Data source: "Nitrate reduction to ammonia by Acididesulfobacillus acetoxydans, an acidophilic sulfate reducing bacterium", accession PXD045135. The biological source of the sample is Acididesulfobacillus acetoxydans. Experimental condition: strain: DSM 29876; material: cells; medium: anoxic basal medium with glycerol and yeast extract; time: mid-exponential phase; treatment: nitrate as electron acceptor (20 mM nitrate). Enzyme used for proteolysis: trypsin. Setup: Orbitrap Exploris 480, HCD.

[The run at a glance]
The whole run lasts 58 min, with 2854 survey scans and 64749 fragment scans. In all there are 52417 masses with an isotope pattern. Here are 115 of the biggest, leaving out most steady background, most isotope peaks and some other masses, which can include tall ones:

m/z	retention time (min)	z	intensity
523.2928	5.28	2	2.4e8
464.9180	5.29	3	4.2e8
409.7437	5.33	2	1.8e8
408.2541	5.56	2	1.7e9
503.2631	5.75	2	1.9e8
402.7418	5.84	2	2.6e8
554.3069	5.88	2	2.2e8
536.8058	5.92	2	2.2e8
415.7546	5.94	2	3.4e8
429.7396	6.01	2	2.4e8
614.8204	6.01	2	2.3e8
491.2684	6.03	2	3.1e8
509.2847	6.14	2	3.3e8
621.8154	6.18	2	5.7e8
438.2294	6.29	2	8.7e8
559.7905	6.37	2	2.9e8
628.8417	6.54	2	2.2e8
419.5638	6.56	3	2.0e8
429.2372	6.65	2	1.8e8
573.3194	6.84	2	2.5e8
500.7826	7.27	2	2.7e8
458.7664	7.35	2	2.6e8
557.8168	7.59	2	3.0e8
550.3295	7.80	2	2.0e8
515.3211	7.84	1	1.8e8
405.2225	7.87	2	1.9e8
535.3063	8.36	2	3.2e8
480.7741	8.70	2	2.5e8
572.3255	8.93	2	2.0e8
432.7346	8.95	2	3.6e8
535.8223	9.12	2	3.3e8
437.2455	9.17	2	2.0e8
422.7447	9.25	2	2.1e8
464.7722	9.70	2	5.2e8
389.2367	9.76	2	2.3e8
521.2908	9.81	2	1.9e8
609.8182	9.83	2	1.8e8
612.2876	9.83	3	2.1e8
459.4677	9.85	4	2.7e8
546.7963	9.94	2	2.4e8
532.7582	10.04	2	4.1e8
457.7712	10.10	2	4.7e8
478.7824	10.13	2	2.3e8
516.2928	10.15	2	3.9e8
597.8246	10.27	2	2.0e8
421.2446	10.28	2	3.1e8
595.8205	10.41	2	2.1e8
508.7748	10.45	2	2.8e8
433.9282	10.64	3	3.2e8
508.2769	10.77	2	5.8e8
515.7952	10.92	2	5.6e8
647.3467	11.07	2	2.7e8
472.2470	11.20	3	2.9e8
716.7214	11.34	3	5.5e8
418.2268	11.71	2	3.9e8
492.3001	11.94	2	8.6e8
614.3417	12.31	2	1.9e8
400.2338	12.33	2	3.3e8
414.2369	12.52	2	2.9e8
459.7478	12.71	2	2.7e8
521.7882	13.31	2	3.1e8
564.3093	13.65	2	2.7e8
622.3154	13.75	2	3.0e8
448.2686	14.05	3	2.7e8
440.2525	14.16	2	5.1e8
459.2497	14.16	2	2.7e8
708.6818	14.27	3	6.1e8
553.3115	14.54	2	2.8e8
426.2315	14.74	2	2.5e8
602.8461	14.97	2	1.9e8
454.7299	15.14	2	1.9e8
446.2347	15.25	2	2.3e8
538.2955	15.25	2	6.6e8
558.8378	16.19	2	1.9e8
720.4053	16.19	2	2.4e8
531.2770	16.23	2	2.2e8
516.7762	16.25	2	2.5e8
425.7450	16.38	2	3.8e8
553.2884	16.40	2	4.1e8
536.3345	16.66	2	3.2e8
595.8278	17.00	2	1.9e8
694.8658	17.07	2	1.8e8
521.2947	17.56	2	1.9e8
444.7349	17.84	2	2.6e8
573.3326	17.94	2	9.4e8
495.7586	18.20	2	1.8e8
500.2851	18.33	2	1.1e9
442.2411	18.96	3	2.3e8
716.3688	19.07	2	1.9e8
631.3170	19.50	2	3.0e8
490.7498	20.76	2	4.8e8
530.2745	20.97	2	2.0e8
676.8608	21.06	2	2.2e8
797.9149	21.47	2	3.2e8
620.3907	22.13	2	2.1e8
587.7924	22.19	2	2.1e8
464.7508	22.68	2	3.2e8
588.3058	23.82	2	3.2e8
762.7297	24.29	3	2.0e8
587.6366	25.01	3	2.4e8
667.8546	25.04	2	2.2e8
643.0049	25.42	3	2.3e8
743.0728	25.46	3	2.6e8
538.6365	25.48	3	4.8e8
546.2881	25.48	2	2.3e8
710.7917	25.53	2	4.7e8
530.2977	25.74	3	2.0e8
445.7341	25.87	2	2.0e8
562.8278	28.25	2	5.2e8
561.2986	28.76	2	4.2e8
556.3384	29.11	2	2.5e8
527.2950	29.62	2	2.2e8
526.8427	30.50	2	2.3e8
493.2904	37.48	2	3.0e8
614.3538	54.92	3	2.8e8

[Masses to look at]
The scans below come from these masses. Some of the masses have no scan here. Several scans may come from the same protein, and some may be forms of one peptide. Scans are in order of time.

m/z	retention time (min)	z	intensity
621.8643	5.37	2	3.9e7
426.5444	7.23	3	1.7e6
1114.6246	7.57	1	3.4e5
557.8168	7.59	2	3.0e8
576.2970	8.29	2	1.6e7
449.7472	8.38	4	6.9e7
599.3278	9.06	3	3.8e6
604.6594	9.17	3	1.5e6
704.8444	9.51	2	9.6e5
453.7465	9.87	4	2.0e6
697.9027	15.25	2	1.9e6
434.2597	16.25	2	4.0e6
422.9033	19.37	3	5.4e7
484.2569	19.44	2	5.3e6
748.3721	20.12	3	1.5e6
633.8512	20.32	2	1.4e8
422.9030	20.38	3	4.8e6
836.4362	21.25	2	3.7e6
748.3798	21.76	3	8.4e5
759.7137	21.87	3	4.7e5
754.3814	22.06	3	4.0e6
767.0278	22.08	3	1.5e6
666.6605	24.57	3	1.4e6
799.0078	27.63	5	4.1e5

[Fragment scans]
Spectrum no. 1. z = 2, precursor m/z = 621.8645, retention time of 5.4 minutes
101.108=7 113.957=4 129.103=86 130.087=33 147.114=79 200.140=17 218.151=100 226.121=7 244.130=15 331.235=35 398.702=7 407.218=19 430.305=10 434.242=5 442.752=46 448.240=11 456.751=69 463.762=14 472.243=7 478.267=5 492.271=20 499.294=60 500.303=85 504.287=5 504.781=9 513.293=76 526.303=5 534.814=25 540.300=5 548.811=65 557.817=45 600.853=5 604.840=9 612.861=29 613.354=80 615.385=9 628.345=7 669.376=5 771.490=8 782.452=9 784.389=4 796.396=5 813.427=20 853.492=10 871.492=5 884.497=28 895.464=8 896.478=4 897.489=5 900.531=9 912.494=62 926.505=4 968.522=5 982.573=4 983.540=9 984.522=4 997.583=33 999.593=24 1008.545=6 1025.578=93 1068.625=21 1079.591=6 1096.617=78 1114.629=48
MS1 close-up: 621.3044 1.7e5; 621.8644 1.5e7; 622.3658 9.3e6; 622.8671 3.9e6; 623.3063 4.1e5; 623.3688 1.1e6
Peptide candidates:
1. KDVERGQVLAK | 99%
Annotated peaks: 101.108 (a1); 129.103 (y1-H2O); 130.087 (y1-NH3); 147.114 (y1); 200.140 (y2-H2O); 218.151 (y2); 226.121 (b2-H2O); 244.130 (b2); 331.235 (y3); 398.702 (b7-NH3++); 407.218 (b7++); 430.305 (y4); 448.240 (b8-NH3++); 456.751 (b8++); 472.243 (b4); 500.303 (y9++); 504.287 (b9-H2O++); 504.781 (b9-NH3++); 513.293 (b9++); 540.300 (b10-NH3++); 548.811 (b10++); 557.817 (y10++); 612.861 (precursor-H2O++); 613.354 (precursor-NH3++); 615.385 (y6); 628.345 (b5); 771.490 (y7); 796.396 (b7-NH3); 813.427 (b7); 884.497 (a8); 895.464 (b8-NH3); 900.531 (y8); 912.494 (b8); 982.573 (y9-NH3); 997.583 (a9); 999.593 (y9); 1008.545 (b9-NH3); 1025.578 (b9); 1068.625 (a10); 1079.591 (b10-NH3); 1096.617 (b10); 1114.629 (y10)

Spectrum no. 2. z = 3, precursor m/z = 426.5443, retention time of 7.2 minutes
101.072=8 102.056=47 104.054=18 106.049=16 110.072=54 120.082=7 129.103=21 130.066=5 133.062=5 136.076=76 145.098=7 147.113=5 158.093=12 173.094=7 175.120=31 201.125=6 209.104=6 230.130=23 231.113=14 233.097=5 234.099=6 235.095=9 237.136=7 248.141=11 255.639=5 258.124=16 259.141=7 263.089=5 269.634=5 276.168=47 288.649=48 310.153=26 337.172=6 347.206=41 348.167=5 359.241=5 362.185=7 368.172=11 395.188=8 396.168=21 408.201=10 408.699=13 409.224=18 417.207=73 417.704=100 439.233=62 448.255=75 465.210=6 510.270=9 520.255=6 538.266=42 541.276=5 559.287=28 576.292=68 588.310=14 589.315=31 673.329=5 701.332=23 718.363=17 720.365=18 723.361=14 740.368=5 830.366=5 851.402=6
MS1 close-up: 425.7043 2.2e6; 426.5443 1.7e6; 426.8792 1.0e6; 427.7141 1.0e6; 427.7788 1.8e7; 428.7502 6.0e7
Peptide candidates:
1. TAHVEYETATR | 99%
Annotated peaks: 102.056 (imm. E); 110.072 (imm. H); 136.076 (imm. Y); 145.098 (a2); 158.093 (y1-NH3); 173.094 (b2); 175.120 (y1); 259.141 (y2-NH3); 269.634 (b5++); 276.168 (y2); 310.153 (b3); 347.206 (y3); 409.224 (b4); 448.255 (y4); 510.270 (a5); 520.255 (b5-H2O); 538.266 (b5); 559.287 (y5-H2O); 701.332 (b6); 740.368 (y6); 830.366 (b7); 851.402 (y7-H2O)

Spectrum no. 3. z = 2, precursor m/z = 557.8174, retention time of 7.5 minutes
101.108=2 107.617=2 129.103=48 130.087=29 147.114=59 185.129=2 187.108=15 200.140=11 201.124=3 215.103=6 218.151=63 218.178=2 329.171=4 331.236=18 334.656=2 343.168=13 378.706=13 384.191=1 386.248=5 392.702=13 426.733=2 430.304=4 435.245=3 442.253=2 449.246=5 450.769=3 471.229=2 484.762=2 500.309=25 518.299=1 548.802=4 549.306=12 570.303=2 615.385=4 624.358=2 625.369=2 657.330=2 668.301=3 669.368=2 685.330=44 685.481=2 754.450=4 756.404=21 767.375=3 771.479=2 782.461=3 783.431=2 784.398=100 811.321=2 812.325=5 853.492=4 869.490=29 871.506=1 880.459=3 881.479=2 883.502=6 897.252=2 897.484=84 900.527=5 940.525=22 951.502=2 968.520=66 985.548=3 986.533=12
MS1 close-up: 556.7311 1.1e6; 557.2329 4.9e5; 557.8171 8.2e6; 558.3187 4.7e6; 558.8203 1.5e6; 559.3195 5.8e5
Compared with scan 1, the neutral mass is about 128.09 Da lighter. Shared peaks include that scan's y1, y2, y3, y4, y6, y7 and y8. Shifted by that mass, divided by the ion's charge: that scan's b7 to 685.330 (b6 here), b7++ to 343.168 (b6++ here), b8 to 784.398 (b7 here), b8++ to 392.702 (b7++ here), b9 to 897.484 (b8 here).
Peptide candidates:
1. DVERGQVLAK | 99%
Annotated peaks: 101.108 (imm. K); 129.103 (y1-H2O); 130.087 (y1-NH3); 147.114 (y1); 185.129 (int LA); 187.108 (a2); 200.140 (y2-H2O); 201.124 (y2-NH3); 215.103 (b2); 218.151 (y2); 331.236 (y3); 334.656 (b6-NH3++); 343.168 (b6++); 384.191 (b7-NH3++); 386.248 (y7++); 392.702 (b7++); 430.304 (y4); 442.253 (y8-NH3++); 449.246 (b8++); 450.769 (y8++); 471.229 (int ERGQ); 484.762 (b9++); 549.306 (precursor-NH3++); 615.385 (y6); 657.330 (a6); 668.301 (b6-NH3); 685.330 (b6); 756.404 (a7); 767.375 (b7-NH3); 771.479 (y7); 784.398 (b7); 869.490 (a8); 880.459 (b8-NH3); 883.502 (y8-NH3); 897.484 (b8); 900.527 (y8); 940.525 (a9); 951.502 (b9-NH3); 968.520 (b9)

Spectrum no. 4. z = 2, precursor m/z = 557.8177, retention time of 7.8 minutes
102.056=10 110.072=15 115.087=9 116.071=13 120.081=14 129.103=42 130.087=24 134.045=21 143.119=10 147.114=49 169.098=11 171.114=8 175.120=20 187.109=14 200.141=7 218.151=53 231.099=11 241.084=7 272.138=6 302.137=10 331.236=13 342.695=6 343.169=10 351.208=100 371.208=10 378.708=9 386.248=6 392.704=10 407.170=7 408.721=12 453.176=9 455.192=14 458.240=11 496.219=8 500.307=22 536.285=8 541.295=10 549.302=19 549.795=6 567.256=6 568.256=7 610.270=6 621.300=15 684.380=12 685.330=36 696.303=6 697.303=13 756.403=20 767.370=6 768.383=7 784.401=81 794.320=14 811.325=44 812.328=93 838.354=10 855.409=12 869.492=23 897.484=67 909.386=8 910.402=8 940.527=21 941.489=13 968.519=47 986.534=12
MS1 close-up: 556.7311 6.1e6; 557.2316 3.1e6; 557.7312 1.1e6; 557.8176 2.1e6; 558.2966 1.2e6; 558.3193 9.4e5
Same precursor as scan 3 and at about the same time. The peaks in common include scan 3's b7, b7++, b8, b9, y1, y2, y3 and y7++.
Peptide candidates:
1. DVERGQVLAK | 99%
Annotated peaks: 102.056 (imm. E); 129.103 (y1-H2O); 130.087 (y1-NH3); 147.114 (y1); 187.109 (a2); 200.141 (y2-H2O); 218.151 (y2); 331.236 (y3); 343.169 (b6++); 386.248 (y7++); 392.704 (b7++); 500.307 (y9++); 549.302 (precursor-NH3++); 685.330 (b6); 756.403 (a7); 767.370 (b7-NH3); 784.401 (b7); 869.492 (a8); 897.484 (b8); 940.527 (a9); 968.519 (b9)
Looks chimeric with: DSGVHAEDPAD (2+), giving 134.045 (y1); 302.137 (y3); 496.219 (b5); 567.256 (b6); 696.303 (b7); 811.325 (b8); 910.402 (y9)

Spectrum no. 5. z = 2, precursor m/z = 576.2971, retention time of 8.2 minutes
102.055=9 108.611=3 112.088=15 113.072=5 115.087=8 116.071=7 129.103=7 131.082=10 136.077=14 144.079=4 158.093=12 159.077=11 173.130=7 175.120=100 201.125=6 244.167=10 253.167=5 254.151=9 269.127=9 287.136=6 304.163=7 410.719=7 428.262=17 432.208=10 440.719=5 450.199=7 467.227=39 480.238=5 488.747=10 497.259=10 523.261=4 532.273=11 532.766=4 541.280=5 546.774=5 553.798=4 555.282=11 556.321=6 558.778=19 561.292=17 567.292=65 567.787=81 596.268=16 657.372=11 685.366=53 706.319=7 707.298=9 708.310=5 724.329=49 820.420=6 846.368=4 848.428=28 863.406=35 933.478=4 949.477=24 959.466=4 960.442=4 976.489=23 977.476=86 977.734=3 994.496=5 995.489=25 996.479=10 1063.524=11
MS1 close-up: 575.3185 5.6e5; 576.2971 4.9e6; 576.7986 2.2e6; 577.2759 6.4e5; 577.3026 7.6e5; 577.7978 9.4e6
Peptide candidates:
1. ASLRQEYER | 99%
Annotated peaks: 102.055 (imm. E); 112.088 (imm. R-NH3); 131.082 (a2); 136.077 (imm. Y); 158.093 (y1-NH3); 159.077 (b2); 173.130 (int SL-CO); 175.120 (y1); 201.125 (int SL); 244.167 (a3); 254.151 (b3-H2O); 287.136 (y2-NH3); 304.163 (y2); 428.262 (b4); 432.208 (y6-NH3++); 440.719 (y6++); 450.199 (y3-NH3); 467.227 (y3); 480.238 (b8-H2O++); 488.747 (y7-NH3++); 497.259 (y7++); 556.321 (b5); 567.292 (precursor-H2O++); 567.787 (precursor-NH3++); 596.268 (y4); 657.372 (a6); 685.366 (b6); 706.319 (y5-H2O); 707.298 (y5-NH3); 724.329 (y5); 848.428 (b7); 863.406 (y6-NH3); 949.477 (a8); 959.466 (b8-H2O); 960.442 (b8-NH3); 976.489 (y7-NH3); 977.476 (b8); 1063.524 (y8-NH3)

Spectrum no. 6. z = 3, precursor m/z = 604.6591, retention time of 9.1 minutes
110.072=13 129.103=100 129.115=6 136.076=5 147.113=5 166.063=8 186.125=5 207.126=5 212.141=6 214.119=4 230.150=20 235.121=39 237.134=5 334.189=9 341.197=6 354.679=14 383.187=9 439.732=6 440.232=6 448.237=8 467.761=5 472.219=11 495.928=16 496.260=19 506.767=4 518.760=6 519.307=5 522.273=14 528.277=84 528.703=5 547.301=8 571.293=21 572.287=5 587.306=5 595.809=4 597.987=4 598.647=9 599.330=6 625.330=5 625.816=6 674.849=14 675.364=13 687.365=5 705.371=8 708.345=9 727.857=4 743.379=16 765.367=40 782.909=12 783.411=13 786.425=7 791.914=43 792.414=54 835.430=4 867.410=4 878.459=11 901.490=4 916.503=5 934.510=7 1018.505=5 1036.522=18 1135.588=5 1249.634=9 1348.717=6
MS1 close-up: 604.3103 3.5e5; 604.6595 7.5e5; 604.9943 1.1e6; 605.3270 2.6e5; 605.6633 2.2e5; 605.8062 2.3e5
Peptide candidates:
1. TKPHVNVGTIGHVDH(ox)GK | 55%
Annotated peaks: 110.072 (imm. H); 129.103 (y1-H2O); 147.113 (y1); 186.125 (y2-H2O); 212.141 (b2-H2O); 230.150 (b2); 334.189 (int PHV); 354.679 (y6++); 383.187 (y7++); 439.732 (y8++); 440.232 (y8++ iso1); 467.761 (b9++); 472.219 (y4); 495.928 (y14+++); 496.260 (y14+++ iso1); 518.760 (y10++); 528.277 (y15+++); 547.301 (int PHVNV); 571.293 (y5); 598.647 (precursor-H2O+++); 625.330 (y12++); 674.849 (y13++); 708.345 (y6); 743.379 (y14++); 765.367 (y7); 782.909 (y15-H2O++); 783.411 (y15-H2O++ iso1); 791.914 (y15++); 792.414 (y15++ iso1); 878.459 (y8); 916.503 (b9-H2O); 934.510 (b9); 1018.505 (y10-H2O); 1036.522 (y10); 1135.588 (y11); 1249.634 (y12); 1348.717 (y13)

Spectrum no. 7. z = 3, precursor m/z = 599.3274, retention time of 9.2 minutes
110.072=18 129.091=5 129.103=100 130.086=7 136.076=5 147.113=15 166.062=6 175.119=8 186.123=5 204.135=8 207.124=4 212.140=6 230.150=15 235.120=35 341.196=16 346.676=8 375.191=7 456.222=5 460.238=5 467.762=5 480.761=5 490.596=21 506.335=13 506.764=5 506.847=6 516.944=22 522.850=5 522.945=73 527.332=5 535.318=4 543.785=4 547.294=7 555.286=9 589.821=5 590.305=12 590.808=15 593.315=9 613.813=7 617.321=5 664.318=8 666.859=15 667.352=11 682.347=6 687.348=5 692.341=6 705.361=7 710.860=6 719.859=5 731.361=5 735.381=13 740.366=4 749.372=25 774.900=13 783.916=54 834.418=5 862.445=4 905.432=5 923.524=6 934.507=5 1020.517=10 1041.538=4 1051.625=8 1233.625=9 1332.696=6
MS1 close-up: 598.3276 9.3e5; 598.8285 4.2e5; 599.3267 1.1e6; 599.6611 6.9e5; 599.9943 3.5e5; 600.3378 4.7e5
Peptide candidates:
1. TKPHVNVGTIGHVDHGK | 99%
Annotated peaks: 110.072 (imm. H); 129.103 (y1-H2O); 130.086 (y1-NH3); 147.113 (y1); 186.123 (y2-H2O); 204.135 (y2); 212.140 (b2-H2O); 230.150 (b2); 341.196 (y3); 346.676 (y6++); 375.191 (y7++); 456.222 (y4); 467.762 (b9++); 490.596 (y14+++); 522.945 (y15+++); 555.286 (y5); 593.315 (precursor-H2O+++); 617.321 (y12++); 666.859 (y13++); 692.341 (y6); 731.361 (y7-H2O); 735.381 (y14++); 749.372 (y7); 774.900 (y15-H2O++); 783.916 (y15++); 862.445 (y8); 934.507 (b9); 1020.517 (y10); 1233.625 (y12); 1332.696 (y13)

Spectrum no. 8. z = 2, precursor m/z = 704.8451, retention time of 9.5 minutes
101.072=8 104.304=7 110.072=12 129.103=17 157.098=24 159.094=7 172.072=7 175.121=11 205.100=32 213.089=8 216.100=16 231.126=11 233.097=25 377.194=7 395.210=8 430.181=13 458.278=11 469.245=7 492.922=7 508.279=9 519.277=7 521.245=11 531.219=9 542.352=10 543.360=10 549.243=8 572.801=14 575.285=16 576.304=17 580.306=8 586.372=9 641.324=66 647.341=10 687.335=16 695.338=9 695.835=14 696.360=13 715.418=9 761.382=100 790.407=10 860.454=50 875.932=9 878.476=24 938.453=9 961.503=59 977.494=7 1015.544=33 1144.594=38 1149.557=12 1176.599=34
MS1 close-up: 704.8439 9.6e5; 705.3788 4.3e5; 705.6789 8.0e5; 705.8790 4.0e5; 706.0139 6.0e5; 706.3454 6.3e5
Peptide candidates:
1. TMSQTVGGAGGSVEK | 99%
Annotated peaks: 101.072 (imm. Q); 129.103 (y1-H2O); 157.098 (int VG); 205.100 (a2); 216.100 (int SQ); 233.097 (b2); 430.181 (b4-H2O); 519.277 (y5); 521.245 (a5); 549.243 (b5); 576.304 (y6); 647.341 (y7); 687.335 (y8-NH3); 695.835 (precursor-H2O++); 761.382 (y9); 860.454 (y10); 961.503 (y11); 1176.599 (y13)
Looks chimeric with: KHEHYEKPSVR (2+), giving 175.121 (y1); 395.210 (b3); 458.278 (y4); 586.372 (y5); 715.418 (y6); 878.476 (y7); 1015.544 (y8)

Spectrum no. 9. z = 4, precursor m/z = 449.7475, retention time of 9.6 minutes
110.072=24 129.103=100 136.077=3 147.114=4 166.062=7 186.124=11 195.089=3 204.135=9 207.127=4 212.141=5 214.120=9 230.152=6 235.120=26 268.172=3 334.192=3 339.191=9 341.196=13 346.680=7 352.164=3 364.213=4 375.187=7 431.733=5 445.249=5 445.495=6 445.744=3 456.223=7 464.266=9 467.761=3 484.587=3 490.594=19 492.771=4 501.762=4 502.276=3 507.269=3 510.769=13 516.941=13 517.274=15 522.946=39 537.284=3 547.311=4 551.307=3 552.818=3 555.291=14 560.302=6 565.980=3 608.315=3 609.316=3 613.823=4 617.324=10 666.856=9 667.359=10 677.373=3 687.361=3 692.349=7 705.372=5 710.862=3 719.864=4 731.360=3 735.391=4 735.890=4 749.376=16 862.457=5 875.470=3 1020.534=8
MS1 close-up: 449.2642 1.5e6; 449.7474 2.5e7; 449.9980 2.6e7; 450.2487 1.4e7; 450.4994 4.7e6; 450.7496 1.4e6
Same neutral mass as scan 7, in a different charge state and at about the same time. The peaks in common include that scan's y7++, y8, y10, y12++, y13++, y14++, y14+++ and y15+++.
Peptide candidates:
1. TKPHVNVGTIGHVDHGK | 99%
Annotated peaks: 110.072 (imm. H); 129.103 (y1-H2O); 147.114 (y1); 186.124 (y2-H2O); 195.089 (int GH); 204.135 (y2); 207.127 (int PH-CO); 212.141 (b2-H2O); 214.120 (int VN); 230.152 (b2); 235.120 (int PH); 334.192 (int PHV); 339.191 (b6++); 341.196 (y3); 346.680 (y6++); 352.164 (int HVD); 375.187 (y7++); 431.733 (y8++); 445.249 (precursor-H2O++++); 445.495 (precursor-NH3++++); 445.744 (precursor-NH3++++ iso1); 456.223 (y4); 464.266 (b4); 467.761 (b9++); 490.594 (y14+++); 501.762 (y10-H2O++); 510.769 (y10++); 522.946 (y15+++); 537.284 (y5-H2O); 552.818 (b11++); 555.291 (y5); 560.302 (y11++); 608.315 (y12-H2O++); 617.324 (y12++); 666.856 (y13++); 667.359 (y13++ iso1); 677.373 (b6); 692.349 (y6); 731.360 (y7-H2O); 735.391 (y14++); 735.890 (y14++ iso1); 749.376 (y7); 862.457 (y8); 1020.534 (y10)

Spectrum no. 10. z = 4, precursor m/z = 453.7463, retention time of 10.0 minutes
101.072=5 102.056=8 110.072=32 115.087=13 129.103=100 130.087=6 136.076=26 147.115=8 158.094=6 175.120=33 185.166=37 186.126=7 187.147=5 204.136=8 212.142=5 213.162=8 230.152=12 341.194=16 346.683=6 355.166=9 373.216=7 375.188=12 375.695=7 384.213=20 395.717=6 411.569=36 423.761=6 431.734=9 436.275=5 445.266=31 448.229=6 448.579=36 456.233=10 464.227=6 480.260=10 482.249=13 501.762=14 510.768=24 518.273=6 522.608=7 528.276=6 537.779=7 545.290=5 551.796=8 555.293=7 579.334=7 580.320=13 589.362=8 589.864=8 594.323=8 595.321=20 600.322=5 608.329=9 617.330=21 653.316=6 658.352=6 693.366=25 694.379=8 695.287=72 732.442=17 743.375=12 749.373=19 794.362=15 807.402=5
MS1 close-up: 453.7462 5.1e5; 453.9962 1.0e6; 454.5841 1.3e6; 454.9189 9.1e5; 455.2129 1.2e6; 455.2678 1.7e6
Relative to scan 9, the neutral mass is about 16.00 Da heavier. Recurring here: that scan's y3, y5, y6++, y7, y7++, y8++, y10++ and y12++. Moved by the same mass, divided by the ion's charge: that scan's b4 to 480.260, b6 to 693.366, y14++ to 743.375, y15+++ to 528.276.
Peptide candidates:
1. TKPH(ox)VNVGTIGHVDHGK | 75%
2. TKP(ox)HVNVGTIGHVDHGK | 10%
Too few site-determining ions to place the modification firmly.
Annotated peaks, taking the likeliest candidate: 110.072 (imm. H); 129.103 (y1-H2O); 130.087 (y1-NH3); 147.115 (y1); 186.126 (y2-H2O); 204.136 (y2); 212.142 (b2-H2O); 230.152 (b2); 341.194 (y3); 346.683 (y6++); 375.188 (y7++); 431.734 (y8++); 464.227 (int PH(ox)VN); 480.260 (b4); 482.249 (y9++); 501.762 (y10-H2O++); 510.768 (y10++); 528.276 (y15+++); 551.796 (b11-H2O++); 555.293 (y5); 579.334 (b5); 608.329 (y12-H2O++); 617.330 (y12++); 658.352 (y13-NH3++); 693.366 (b6); 743.375 (y14++); 749.373 (y7)

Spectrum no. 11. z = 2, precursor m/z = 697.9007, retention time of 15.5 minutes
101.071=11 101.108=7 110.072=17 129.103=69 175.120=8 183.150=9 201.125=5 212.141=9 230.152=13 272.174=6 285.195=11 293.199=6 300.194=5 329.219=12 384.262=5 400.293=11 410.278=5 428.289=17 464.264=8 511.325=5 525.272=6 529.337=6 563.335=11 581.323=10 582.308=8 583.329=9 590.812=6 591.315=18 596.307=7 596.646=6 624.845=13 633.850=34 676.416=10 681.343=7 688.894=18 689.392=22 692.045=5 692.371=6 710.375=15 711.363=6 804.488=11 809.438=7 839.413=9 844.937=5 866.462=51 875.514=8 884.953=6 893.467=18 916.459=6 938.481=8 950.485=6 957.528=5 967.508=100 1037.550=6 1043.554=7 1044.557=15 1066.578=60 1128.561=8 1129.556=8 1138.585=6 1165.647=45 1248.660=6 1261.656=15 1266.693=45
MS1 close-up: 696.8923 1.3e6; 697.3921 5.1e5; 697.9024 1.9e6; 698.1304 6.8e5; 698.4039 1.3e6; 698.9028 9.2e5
Peptide candidates:
1. KTVVTGVEMFRK | 99%
Annotated peaks: 101.108 (a1); 129.103 (y1-H2O); 201.125 (int TV); 212.141 (b2-H2O); 230.152 (b2); 300.194 (int TVV); 329.219 (b3); 400.293 (a4); 410.278 (b4-H2O); 428.289 (b4); 511.325 (b5-H2O); 529.337 (b5); 581.323 (y4); 583.329 (y10++); 624.845 (b11++); 633.850 (y11++); 688.894 (precursor-H2O++); 689.392 (precursor-NH3++); 710.375 (y5); 809.438 (y6); 866.462 (y7); 950.485 (y8-NH3); 967.508 (y8); 1066.578 (y9); 1165.647 (y10); 1266.693 (y11)
Looks chimeric with: GGVHLVLQAQPGANGKPITKDDMDKAK (4+), giving 464.264 (b5); 563.335 (b6); 676.416 (b7); 875.514 (b9); 1261.656 (y11)

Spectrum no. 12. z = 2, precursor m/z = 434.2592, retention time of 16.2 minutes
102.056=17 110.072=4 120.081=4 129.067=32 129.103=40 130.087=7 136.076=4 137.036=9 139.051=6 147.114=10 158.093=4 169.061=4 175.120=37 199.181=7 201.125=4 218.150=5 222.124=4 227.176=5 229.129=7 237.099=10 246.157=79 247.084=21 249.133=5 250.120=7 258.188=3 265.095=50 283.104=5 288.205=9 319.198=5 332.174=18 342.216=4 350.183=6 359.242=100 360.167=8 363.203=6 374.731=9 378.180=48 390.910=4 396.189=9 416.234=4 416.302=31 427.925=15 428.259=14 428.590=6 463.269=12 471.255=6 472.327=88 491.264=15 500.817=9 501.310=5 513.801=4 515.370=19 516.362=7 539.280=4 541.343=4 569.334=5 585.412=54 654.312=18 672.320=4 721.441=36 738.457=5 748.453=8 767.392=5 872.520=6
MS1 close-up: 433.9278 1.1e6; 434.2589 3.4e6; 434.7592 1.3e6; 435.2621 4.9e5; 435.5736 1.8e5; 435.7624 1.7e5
Peptide candidates:
1. EH(ox)ILLAR | 75%
Annotated peaks: 102.056 (a1); 110.072 (imm. H); 158.093 (y1-NH3); 175.120 (y1); 199.181 (int IL-CO); 227.176 (int IL); 229.129 (y2-NH3); 246.157 (y2); 265.095 (b2-H2O); 283.104 (b2); 342.216 (y3-NH3); 359.242 (y3); 378.180 (b3-H2O); 396.189 (b3); 472.327 (y4); 491.264 (b4-H2O); 585.412 (y5); 721.441 (y6-NH3)

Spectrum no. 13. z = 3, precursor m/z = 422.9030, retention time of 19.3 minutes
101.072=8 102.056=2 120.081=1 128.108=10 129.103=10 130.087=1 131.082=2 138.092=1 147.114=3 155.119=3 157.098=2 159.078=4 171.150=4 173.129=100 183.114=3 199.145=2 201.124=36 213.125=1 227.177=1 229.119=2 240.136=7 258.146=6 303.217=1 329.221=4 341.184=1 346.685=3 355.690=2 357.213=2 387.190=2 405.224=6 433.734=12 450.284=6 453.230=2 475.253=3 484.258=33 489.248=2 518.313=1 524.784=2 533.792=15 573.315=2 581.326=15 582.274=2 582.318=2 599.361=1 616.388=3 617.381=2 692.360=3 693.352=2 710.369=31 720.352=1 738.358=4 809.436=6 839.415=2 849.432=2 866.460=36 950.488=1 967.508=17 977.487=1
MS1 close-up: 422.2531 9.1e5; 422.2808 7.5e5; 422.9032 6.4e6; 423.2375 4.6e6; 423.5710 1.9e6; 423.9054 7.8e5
Relative to scan 11, this peptide measures about 128.10 Da lighter. The peaks in common include scan 11's y4, y5, y6, y7 and y8. Moved by the same mass: that scan's b3 to 201.124 (b2 here).
Peptide candidates:
1. TVVTGVEMFRK | 99%
Annotated peaks: 102.056 (imm. E); 120.081 (imm. F); 129.103 (y1-H2O); 130.087 (y1-NH3); 131.082 (int TG-CO); 147.114 (y1); 157.098 (int GV); 159.078 (int TG); 171.150 (int VV-CO); 173.129 (a2); 183.114 (b2-H2O); 199.145 (int VV); 201.124 (b2); 229.119 (int VE); 240.136 (int VTG-H2O); 258.146 (int VTG); 303.217 (y2); 346.685 (y5-H2O++); 355.690 (y5++); 357.213 (int VVTG); 387.190 (int TGVE); 405.224 (y6++); 433.734 (y7++); 450.284 (y3); 475.253 (y8-H2O++); 484.258 (y8++); 524.784 (y9-H2O++); 533.792 (y9++); 581.326 (y4); 692.360 (y5-H2O); 710.369 (y5); 809.436 (y6); 849.432 (y7-NH3); 866.460 (y7); 950.488 (y8-NH3); 967.508 (y8)

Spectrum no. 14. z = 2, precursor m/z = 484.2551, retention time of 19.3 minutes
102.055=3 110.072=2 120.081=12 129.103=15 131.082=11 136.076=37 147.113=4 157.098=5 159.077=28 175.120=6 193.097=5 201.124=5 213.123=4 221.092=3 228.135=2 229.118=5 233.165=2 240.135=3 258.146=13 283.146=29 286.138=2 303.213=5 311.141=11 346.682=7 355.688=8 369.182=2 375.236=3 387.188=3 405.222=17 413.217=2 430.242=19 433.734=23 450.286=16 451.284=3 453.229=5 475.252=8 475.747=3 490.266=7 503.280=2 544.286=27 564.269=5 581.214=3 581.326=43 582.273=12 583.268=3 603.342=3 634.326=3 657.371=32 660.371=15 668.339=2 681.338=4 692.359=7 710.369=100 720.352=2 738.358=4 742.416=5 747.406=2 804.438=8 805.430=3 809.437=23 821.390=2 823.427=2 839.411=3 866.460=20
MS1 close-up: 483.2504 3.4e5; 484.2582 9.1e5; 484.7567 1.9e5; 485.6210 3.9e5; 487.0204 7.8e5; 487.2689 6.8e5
Compared with scan 13, this peptide measures about 299.19 Da lighter. Recurring here: that scan's y3, y4, y5, y5++, y6, y6++, y7 and y7++.
Peptide candidates:
1. TGVEMFRK | 99%
Annotated peaks: 102.055 (imm. E); 120.081 (imm. F); 129.103 (y1-H2O); 131.082 (a2); 147.113 (y1); 157.098 (int GV); 159.077 (b2); 201.124 (int VE-CO); 229.118 (int VE); 240.135 (b3-H2O); 258.146 (b3); 303.213 (y2); 346.682 (y5-H2O++); 355.688 (y5++); 369.182 (b4-H2O); 387.188 (b4); 405.222 (y6++); 433.734 (y7++); 450.286 (y3); 475.252 (precursor-H2O++); 475.747 (precursor-NH3++); 581.326 (y4); 692.359 (y5-H2O); 710.369 (y5); 809.437 (y6); 866.460 (y7)

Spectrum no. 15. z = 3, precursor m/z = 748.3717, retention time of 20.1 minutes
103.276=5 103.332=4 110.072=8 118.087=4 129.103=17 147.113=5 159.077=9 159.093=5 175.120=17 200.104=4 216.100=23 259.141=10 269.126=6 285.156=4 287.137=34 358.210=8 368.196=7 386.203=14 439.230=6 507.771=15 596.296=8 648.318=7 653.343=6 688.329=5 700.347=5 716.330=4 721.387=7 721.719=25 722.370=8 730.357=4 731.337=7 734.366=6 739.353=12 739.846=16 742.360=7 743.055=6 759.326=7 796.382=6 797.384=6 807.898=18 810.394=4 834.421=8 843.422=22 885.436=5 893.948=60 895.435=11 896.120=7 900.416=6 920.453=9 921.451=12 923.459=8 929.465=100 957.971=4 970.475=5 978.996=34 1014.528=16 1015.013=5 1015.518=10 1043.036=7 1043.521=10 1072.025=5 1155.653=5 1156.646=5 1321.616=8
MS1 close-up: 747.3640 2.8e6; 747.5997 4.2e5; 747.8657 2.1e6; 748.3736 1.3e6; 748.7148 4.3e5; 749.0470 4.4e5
Peptide candidates:
1. TGGAVATAFDQID(-h2o)KAPEERER | 40%
2. TGGAVATAFD(-h2o)QIDKAPEERER | 40%
Too few site-determining ions to place the modification firmly.
Annotated peaks, taking the likeliest candidate: 159.077 (b2); 175.120 (y1); 216.100 (b3); 259.141 (a4); 269.126 (b4-H2O); 285.156 (int GGAV); 287.137 (b4); 358.210 (a5); 368.196 (b5-H2O); 386.203 (b5); 439.230 (b6-H2O); 507.771 (y8++); 700.347 (y5-H2O); 734.366 (y12++); 742.360 (precursor-H2O+++); 797.384 (y6-H2O); 807.898 (y13++); 834.421 (y14-H2O++); 843.422 (y14++); 885.436 (y15-NH3++); 893.948 (y15++); 920.453 (y16-H2O++); 929.465 (y16++); 970.475 (b19++); 978.996 (y17++); 1014.528 (y8); 1043.036 (y19++)

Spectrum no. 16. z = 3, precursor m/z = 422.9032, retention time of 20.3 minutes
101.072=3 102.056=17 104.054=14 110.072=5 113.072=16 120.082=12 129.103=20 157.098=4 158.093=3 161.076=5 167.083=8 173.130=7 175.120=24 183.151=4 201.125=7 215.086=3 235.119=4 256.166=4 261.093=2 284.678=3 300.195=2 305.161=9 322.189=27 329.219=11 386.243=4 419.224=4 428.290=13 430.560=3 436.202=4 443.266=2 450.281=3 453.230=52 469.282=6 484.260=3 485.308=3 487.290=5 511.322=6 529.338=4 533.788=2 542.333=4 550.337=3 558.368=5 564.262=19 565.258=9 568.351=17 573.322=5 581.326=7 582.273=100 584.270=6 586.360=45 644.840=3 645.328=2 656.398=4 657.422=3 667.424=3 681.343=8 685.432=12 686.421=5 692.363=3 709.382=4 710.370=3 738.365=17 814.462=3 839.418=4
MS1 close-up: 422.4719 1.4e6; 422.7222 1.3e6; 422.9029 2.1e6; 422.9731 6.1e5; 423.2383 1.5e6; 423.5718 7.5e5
Relative to scan 11, the neutral mass is about 128.10 Da lighter. The peaks in common include scan 11's b3, b4 and b5. Shifted by that mass: that scan's y4 to 453.230 (y3 here), y5 to 582.273 (y4 here), y6 to 681.343 (y5 here), y7 to 738.365 (y6 here), y8 to 839.418 (y7 here).
Peptide candidates:
1. KTVVTGVEMFR | 99%
Annotated peaks: 102.056 (imm. E); 104.054 (imm. M); 120.082 (imm. F); 129.103 (int GV-CO); 157.098 (int GV); 158.093 (y1-NH3); 173.130 (int TV-CO); 175.120 (y1); 201.125 (int TV); 256.166 (b5-H2O++); 261.093 (int EM); 284.678 (b6-H2O++); 300.195 (int TVV); 305.161 (y2-NH3); 322.189 (y2); 329.219 (b3); 428.290 (b4); 436.202 (y3-NH3); 453.230 (y3); 511.322 (b5-H2O); 529.338 (b5); 558.368 (a6); 564.262 (y4-H2O); 568.351 (b6-H2O); 582.273 (y4); 586.360 (b6); 667.424 (b7-H2O); 681.343 (y5); 685.432 (b7); 738.365 (y6); 839.418 (y7)

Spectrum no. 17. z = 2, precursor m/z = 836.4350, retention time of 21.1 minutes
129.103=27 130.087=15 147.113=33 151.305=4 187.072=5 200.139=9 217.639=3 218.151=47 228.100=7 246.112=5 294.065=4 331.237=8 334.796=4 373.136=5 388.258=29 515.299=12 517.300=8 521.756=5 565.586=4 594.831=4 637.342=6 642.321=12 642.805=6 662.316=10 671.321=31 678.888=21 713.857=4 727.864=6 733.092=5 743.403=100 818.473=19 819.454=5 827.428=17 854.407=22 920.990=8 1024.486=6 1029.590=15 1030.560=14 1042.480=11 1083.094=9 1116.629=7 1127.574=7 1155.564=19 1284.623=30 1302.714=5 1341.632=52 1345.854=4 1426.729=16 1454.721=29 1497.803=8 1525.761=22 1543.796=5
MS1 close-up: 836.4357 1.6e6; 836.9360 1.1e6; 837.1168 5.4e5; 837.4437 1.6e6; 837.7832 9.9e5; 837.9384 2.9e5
Peptide candidates:
1. ADEGIRPDTSLEGLAK | 99%
Annotated peaks: 129.103 (y1-H2O); 130.087 (y1-NH3); 147.113 (y1); 187.072 (b2); 200.139 (y2-H2O); 218.151 (y2); 331.237 (y3); 373.136 (b4); 388.258 (y4); 517.300 (y5); 521.756 (b10++); 642.321 (b6); 642.805 (b12++); 662.316 (b13-H2O++); 671.321 (b13++); 678.888 (y13++); 727.864 (b14++); 743.403 (y14++); 818.473 (y8); 827.428 (precursor-H2O++); 854.407 (b8); 1024.486 (b10-H2O); 1030.560 (y10); 1042.480 (b10); 1127.574 (a11); 1155.564 (b11); 1284.623 (b12); 1341.632 (b13); 1426.729 (a14); 1454.721 (b14); 1525.761 (b15)

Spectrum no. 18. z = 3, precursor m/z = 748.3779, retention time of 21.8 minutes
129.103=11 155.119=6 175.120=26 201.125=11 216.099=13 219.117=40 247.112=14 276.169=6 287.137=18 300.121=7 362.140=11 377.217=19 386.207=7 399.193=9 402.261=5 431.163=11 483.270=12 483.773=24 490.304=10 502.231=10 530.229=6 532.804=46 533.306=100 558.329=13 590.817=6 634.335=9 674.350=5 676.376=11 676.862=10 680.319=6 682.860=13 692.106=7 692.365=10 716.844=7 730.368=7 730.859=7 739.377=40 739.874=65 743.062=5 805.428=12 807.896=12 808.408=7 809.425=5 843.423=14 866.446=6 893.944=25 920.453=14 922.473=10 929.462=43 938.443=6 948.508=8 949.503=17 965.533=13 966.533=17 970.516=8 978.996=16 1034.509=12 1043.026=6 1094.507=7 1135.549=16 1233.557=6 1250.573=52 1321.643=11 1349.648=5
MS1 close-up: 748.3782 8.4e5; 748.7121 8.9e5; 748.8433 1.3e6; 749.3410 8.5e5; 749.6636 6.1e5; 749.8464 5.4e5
Peptide candidates:
1. TGGAVATAFDQIDKAPE(-h2o)ERER | 25%
2. TGGAVATAFDQIDKAPEE(-h2o)RER | 25%
3. TGGAVATAFDQIDKAPEERE(-h2o)R | 25%
4. TGGAVATAFDQID(-h2o)KAPEERER | 15%
Too few site-determining ions to place the modification firmly.
Annotated peaks, taking the likeliest candidate: 175.120 (y1); 216.099 (b3); 287.137 (b4); 386.207 (b5); 807.896 (y13++); 843.423 (y14++); 893.944 (y15++); 920.453 (y16-H2O++); 929.462 (y16++); 978.996 (y17++); 1034.509 (y19-NH3++); 1043.026 (y19++)

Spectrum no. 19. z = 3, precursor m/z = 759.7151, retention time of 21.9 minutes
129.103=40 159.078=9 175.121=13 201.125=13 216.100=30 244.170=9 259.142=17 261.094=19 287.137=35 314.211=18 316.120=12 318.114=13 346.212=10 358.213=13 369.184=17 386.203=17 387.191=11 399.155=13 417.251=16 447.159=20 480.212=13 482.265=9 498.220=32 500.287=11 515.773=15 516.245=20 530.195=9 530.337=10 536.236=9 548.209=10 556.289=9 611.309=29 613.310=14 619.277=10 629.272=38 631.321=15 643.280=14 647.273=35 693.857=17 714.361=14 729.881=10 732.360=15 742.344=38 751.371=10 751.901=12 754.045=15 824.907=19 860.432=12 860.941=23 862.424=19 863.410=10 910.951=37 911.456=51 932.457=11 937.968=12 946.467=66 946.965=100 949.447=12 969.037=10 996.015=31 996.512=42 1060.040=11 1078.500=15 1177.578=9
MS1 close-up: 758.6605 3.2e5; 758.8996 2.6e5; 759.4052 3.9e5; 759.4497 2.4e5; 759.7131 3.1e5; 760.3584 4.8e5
Peptide candidates:
1. TGGAVATAFDQIDKAP(ox)EERER | 65%
Annotated peaks: 159.078 (b2); 175.121 (y1); 216.100 (b3); 259.142 (a4); 287.137 (b4); 358.213 (a5); 386.203 (b5); 515.773 (y8++); 693.857 (y11++); 751.371 (y12++); 754.045 (precursor-NH3+++); 824.907 (y13++); 860.432 (y14++); 860.941 (y14++ iso1); 910.951 (y15++); 911.456 (y15++ iso1); 937.968 (y16-NH3++); 946.467 (y16++); 946.965 (y16++ iso1); 996.015 (y17++); 996.512 (y17++ iso1); 1060.040 (y19++)

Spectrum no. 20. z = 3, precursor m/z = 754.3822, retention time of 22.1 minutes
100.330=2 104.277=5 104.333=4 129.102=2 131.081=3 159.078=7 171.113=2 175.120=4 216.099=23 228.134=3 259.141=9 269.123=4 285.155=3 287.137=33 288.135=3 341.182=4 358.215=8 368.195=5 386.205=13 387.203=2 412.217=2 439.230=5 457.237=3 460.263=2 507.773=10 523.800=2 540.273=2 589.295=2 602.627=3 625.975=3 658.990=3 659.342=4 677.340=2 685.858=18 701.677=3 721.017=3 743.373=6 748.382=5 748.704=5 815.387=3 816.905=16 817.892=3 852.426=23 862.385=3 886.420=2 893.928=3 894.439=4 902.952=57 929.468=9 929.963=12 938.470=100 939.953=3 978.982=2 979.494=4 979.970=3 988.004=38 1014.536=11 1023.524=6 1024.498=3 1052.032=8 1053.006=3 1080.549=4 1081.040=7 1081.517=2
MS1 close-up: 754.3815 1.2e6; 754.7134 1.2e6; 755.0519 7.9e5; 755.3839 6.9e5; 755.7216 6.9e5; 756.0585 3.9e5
Peptide candidates:
1. TGGAVATAFDQIDKAPEERER | 99%
Annotated peaks: 131.081 (a2); 159.078 (b2); 171.113 (int AV); 175.120 (y1); 216.099 (b3); 228.134 (int GAV); 259.141 (a4); 269.123 (b4-H2O); 285.155 (int GGAV); 287.137 (b4); 368.195 (b5-H2O); 386.205 (b5); 439.230 (b6-H2O); 460.263 (y3); 507.773 (y8++); 677.340 (y11-NH3++); 685.858 (y11++); 743.373 (y12++); 748.382 (precursor-H2O+++); 748.704 (precursor-NH3+++); 816.905 (y13++); 852.426 (y14++); 894.439 (y15-NH3++); 902.952 (y15++); 929.468 (y16-H2O++); 929.963 (y16-NH3++); 938.470 (y16++); 979.494 (b19++); 988.004 (y17++); 1014.536 (y8); 1023.524 (y18++); 1052.032 (y19++); 1080.549 (y20++)

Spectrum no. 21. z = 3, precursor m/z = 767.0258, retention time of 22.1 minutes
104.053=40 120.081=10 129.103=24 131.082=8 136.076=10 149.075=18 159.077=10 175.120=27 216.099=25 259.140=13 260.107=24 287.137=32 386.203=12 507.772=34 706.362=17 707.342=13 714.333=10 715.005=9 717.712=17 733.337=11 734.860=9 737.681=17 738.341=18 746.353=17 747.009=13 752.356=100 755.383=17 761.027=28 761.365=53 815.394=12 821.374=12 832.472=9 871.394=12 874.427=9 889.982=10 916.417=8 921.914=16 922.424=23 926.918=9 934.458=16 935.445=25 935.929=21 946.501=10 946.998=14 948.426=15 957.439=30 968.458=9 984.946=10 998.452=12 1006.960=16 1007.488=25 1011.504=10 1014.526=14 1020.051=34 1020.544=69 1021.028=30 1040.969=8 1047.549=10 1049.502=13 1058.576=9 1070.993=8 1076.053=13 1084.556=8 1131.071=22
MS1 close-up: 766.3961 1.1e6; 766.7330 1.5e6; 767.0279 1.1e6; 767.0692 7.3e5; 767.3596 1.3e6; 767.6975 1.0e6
Relative to scan 20, the neutral mass is about 37.93 Da heavier. The peaks in common include scan 20's b2, b3, b4, b5, y1, y8 and y8++. Moved by the same mass, divided by the ion's charge: that scan's b19++ to 998.452, y14++ to 871.394, y15++ to 921.914, y16++ to 957.439, y17++ to 1006.960.
Peptide candidates:
1. TGGAVATAFDQIDKAPEERER + a calcium ion in place of two protons (+37.947 Da) (site open) | 90%
Annotated peaks: 120.081 (imm. F); 131.082 (a2); 159.077 (b2); 175.120 (y1); 216.099 (b3); 259.140 (a4); 287.137 (b4); 386.203 (b5); 507.772 (y8++); 714.333 (y19+++); 761.027 (precursor-H2O+++); 761.365 (precursor-NH3+++); 815.394 (y6); 871.394 (y14++); 921.914 (y15++); 948.426 (y16-H2O++); 957.439 (y16++); 998.452 (b19++); 1006.960 (y17++); 1014.526 (y8); 1070.993 (y19++)

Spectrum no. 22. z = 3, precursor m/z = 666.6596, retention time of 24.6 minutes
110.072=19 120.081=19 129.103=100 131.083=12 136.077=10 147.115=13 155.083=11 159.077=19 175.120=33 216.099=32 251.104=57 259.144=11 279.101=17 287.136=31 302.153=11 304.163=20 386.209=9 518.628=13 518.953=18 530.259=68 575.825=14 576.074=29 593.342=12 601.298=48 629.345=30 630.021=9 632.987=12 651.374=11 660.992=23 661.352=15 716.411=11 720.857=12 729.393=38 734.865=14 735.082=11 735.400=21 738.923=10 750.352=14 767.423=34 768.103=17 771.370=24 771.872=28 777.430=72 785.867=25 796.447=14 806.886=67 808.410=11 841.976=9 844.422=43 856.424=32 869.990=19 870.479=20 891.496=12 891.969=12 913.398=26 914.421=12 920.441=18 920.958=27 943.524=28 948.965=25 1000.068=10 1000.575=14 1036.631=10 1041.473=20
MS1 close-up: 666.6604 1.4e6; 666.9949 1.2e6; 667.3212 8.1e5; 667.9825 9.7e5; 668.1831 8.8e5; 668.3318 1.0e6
Relative to scan 20, the neutral mass is about 263.17 Da lighter. Recurring here: scan 20's b2, b3, b4, b5 and y1. Shifted by that mass, divided by the ion's charge: scan 20's y15++ to 771.370 (y13++ here), y16++ to 806.886 (y14++ here), y17++ to 856.424 (y15++ here), y19++ to 920.441 (y17++ here), y20++ to 948.965 (y18++ here).
Peptide candidates:
1. TGGAVATAFDQIDKAPEER with a sodium ion in place of a proton (+21.982 Da); the site is not settled | 90%
Annotated peaks: 120.081 (imm. F); 131.083 (a2); 159.077 (b2); 175.120 (y1); 216.099 (b3); 259.144 (a4); 287.136 (b4); 304.163 (y2); 386.209 (b5); 530.259 (y4); 601.298 (y5); 660.992 (precursor-NH3+++); 729.393 (y6); 734.865 (b15++); 771.370 (y13++); 771.872 (y13++ iso1); 806.886 (y14++); 844.422 (y7); 856.424 (y15++); 913.398 (b10); 920.441 (y17++); 948.965 (y18++); 1041.473 (b11)

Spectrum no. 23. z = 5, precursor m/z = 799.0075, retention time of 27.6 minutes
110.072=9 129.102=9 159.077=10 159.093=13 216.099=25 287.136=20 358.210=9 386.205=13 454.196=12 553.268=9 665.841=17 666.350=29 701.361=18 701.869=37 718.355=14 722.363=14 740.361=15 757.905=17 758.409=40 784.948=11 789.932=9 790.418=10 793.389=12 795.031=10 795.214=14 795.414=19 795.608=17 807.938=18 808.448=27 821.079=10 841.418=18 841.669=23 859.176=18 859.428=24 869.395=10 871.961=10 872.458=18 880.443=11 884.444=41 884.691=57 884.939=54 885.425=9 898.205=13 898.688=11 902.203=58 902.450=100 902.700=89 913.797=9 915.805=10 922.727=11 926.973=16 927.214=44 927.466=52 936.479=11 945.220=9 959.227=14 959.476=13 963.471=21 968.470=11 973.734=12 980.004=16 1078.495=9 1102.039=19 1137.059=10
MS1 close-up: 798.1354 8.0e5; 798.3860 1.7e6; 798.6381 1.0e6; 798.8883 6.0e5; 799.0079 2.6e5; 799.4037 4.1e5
Relative to scan 20, the neutral mass is about 1729.88 Da heavier. The peaks in common include scan 20's b2, b3, b4 and b5.
Peptide candidates:
1. TGGAVATAFDQIDKAPEERERGITISTAHVEYETATR | 60%
Annotated peaks: 110.072 (imm. H); 159.077 (b2); 216.099 (b3); 287.136 (b4); 358.210 (a5); 386.205 (b5); 553.268 (y9++); 740.361 (y6); 869.395 (y7); 968.470 (y8)

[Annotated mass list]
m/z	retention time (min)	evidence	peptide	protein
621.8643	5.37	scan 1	KDVERGQVLAK	tuf
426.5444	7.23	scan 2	TAHVEYETATR	tuf
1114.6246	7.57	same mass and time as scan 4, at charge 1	DVERGQVLAK	tuf
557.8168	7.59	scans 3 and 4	DVERGQVLAK	tuf
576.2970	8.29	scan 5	ASLRQEYER	Nitrate reductase delta subunit (A0A8S0W9G8)
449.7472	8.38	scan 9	TKPHVNVGTIGHVDHGK	tuf
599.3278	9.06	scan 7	TKPHVNVGTIGHVDHGK	tuf
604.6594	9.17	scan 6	TKPHVNVGTIGHVDH(ox)GK (uncertain)	tuf, if the peptide is right
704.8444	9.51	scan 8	TMSQTVGGAGGSVEK	Nitrate reductase delta subunit (A0A8S0W9G8)
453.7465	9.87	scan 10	TKPH(ox)VNVGTIGHVDHGK (site uncertain)	tuf
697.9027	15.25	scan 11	KTVVTGVEMFRK	tuf
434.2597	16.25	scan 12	EH(ox)ILLAR (uncertain)	tuf, if the peptide is right
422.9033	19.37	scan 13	TVVTGVEMFRK	tuf
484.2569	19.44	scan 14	TGVEMFRK	tuf
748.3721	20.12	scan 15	TGGAVATAFDQID(-h2o)KAPEERER (only a guess)	tuf, if the peptide is right
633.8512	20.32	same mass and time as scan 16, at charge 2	KTVVTGVEMFR	tuf
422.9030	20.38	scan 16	KTVVTGVEMFR	tuf
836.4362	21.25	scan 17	ADEGIRPDTSLEGLAK	Acetyl-CoA acetyltransferase (A0A8S0WG65)
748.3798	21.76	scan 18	TGGAVATAFDQIDKAPE(-h2o)ERER (site uncertain)	tuf
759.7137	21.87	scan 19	TGGAVATAFDQIDKAP(ox)EERER (uncertain)	tuf, if the peptide is right
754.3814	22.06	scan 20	TGGAVATAFDQIDKAPEERER	tuf
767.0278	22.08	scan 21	TGGAVATAFDQIDKAPEERER with a calcium ion in place of two protons (+37.947 Da); the site is not settled	tuf
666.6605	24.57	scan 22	TGGAVATAFDQIDKAPEER + a sodium ion in place of a proton (+21.982 Da) (site open)	tuf
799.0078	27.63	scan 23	TGGAVATAFDQIDKAPEERERGITISTAHVEYETATR (uncertain)	tuf, if the peptide is right

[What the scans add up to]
- Scans 1, 2, 3, 4, 7, 9, 10, 11, 13, 14, 16, 18, 20, 21 and 22: 10 peptides of Elongation factor Tu (tuf, A0A8S0W6T7). These scans cover residues 9-25, 39-59, 65-75, 259-270 and 291-301 of its 400 residues. Scans 6, 12, 15, 19 and 23 may belong here too.
- Scans 5 and 8: 2 peptides of Nitrate reductase delta subunit (DEACI_1725, A0A8S0W9G8). These scans cover residues 52-60 and 197-211 of its 212 residues.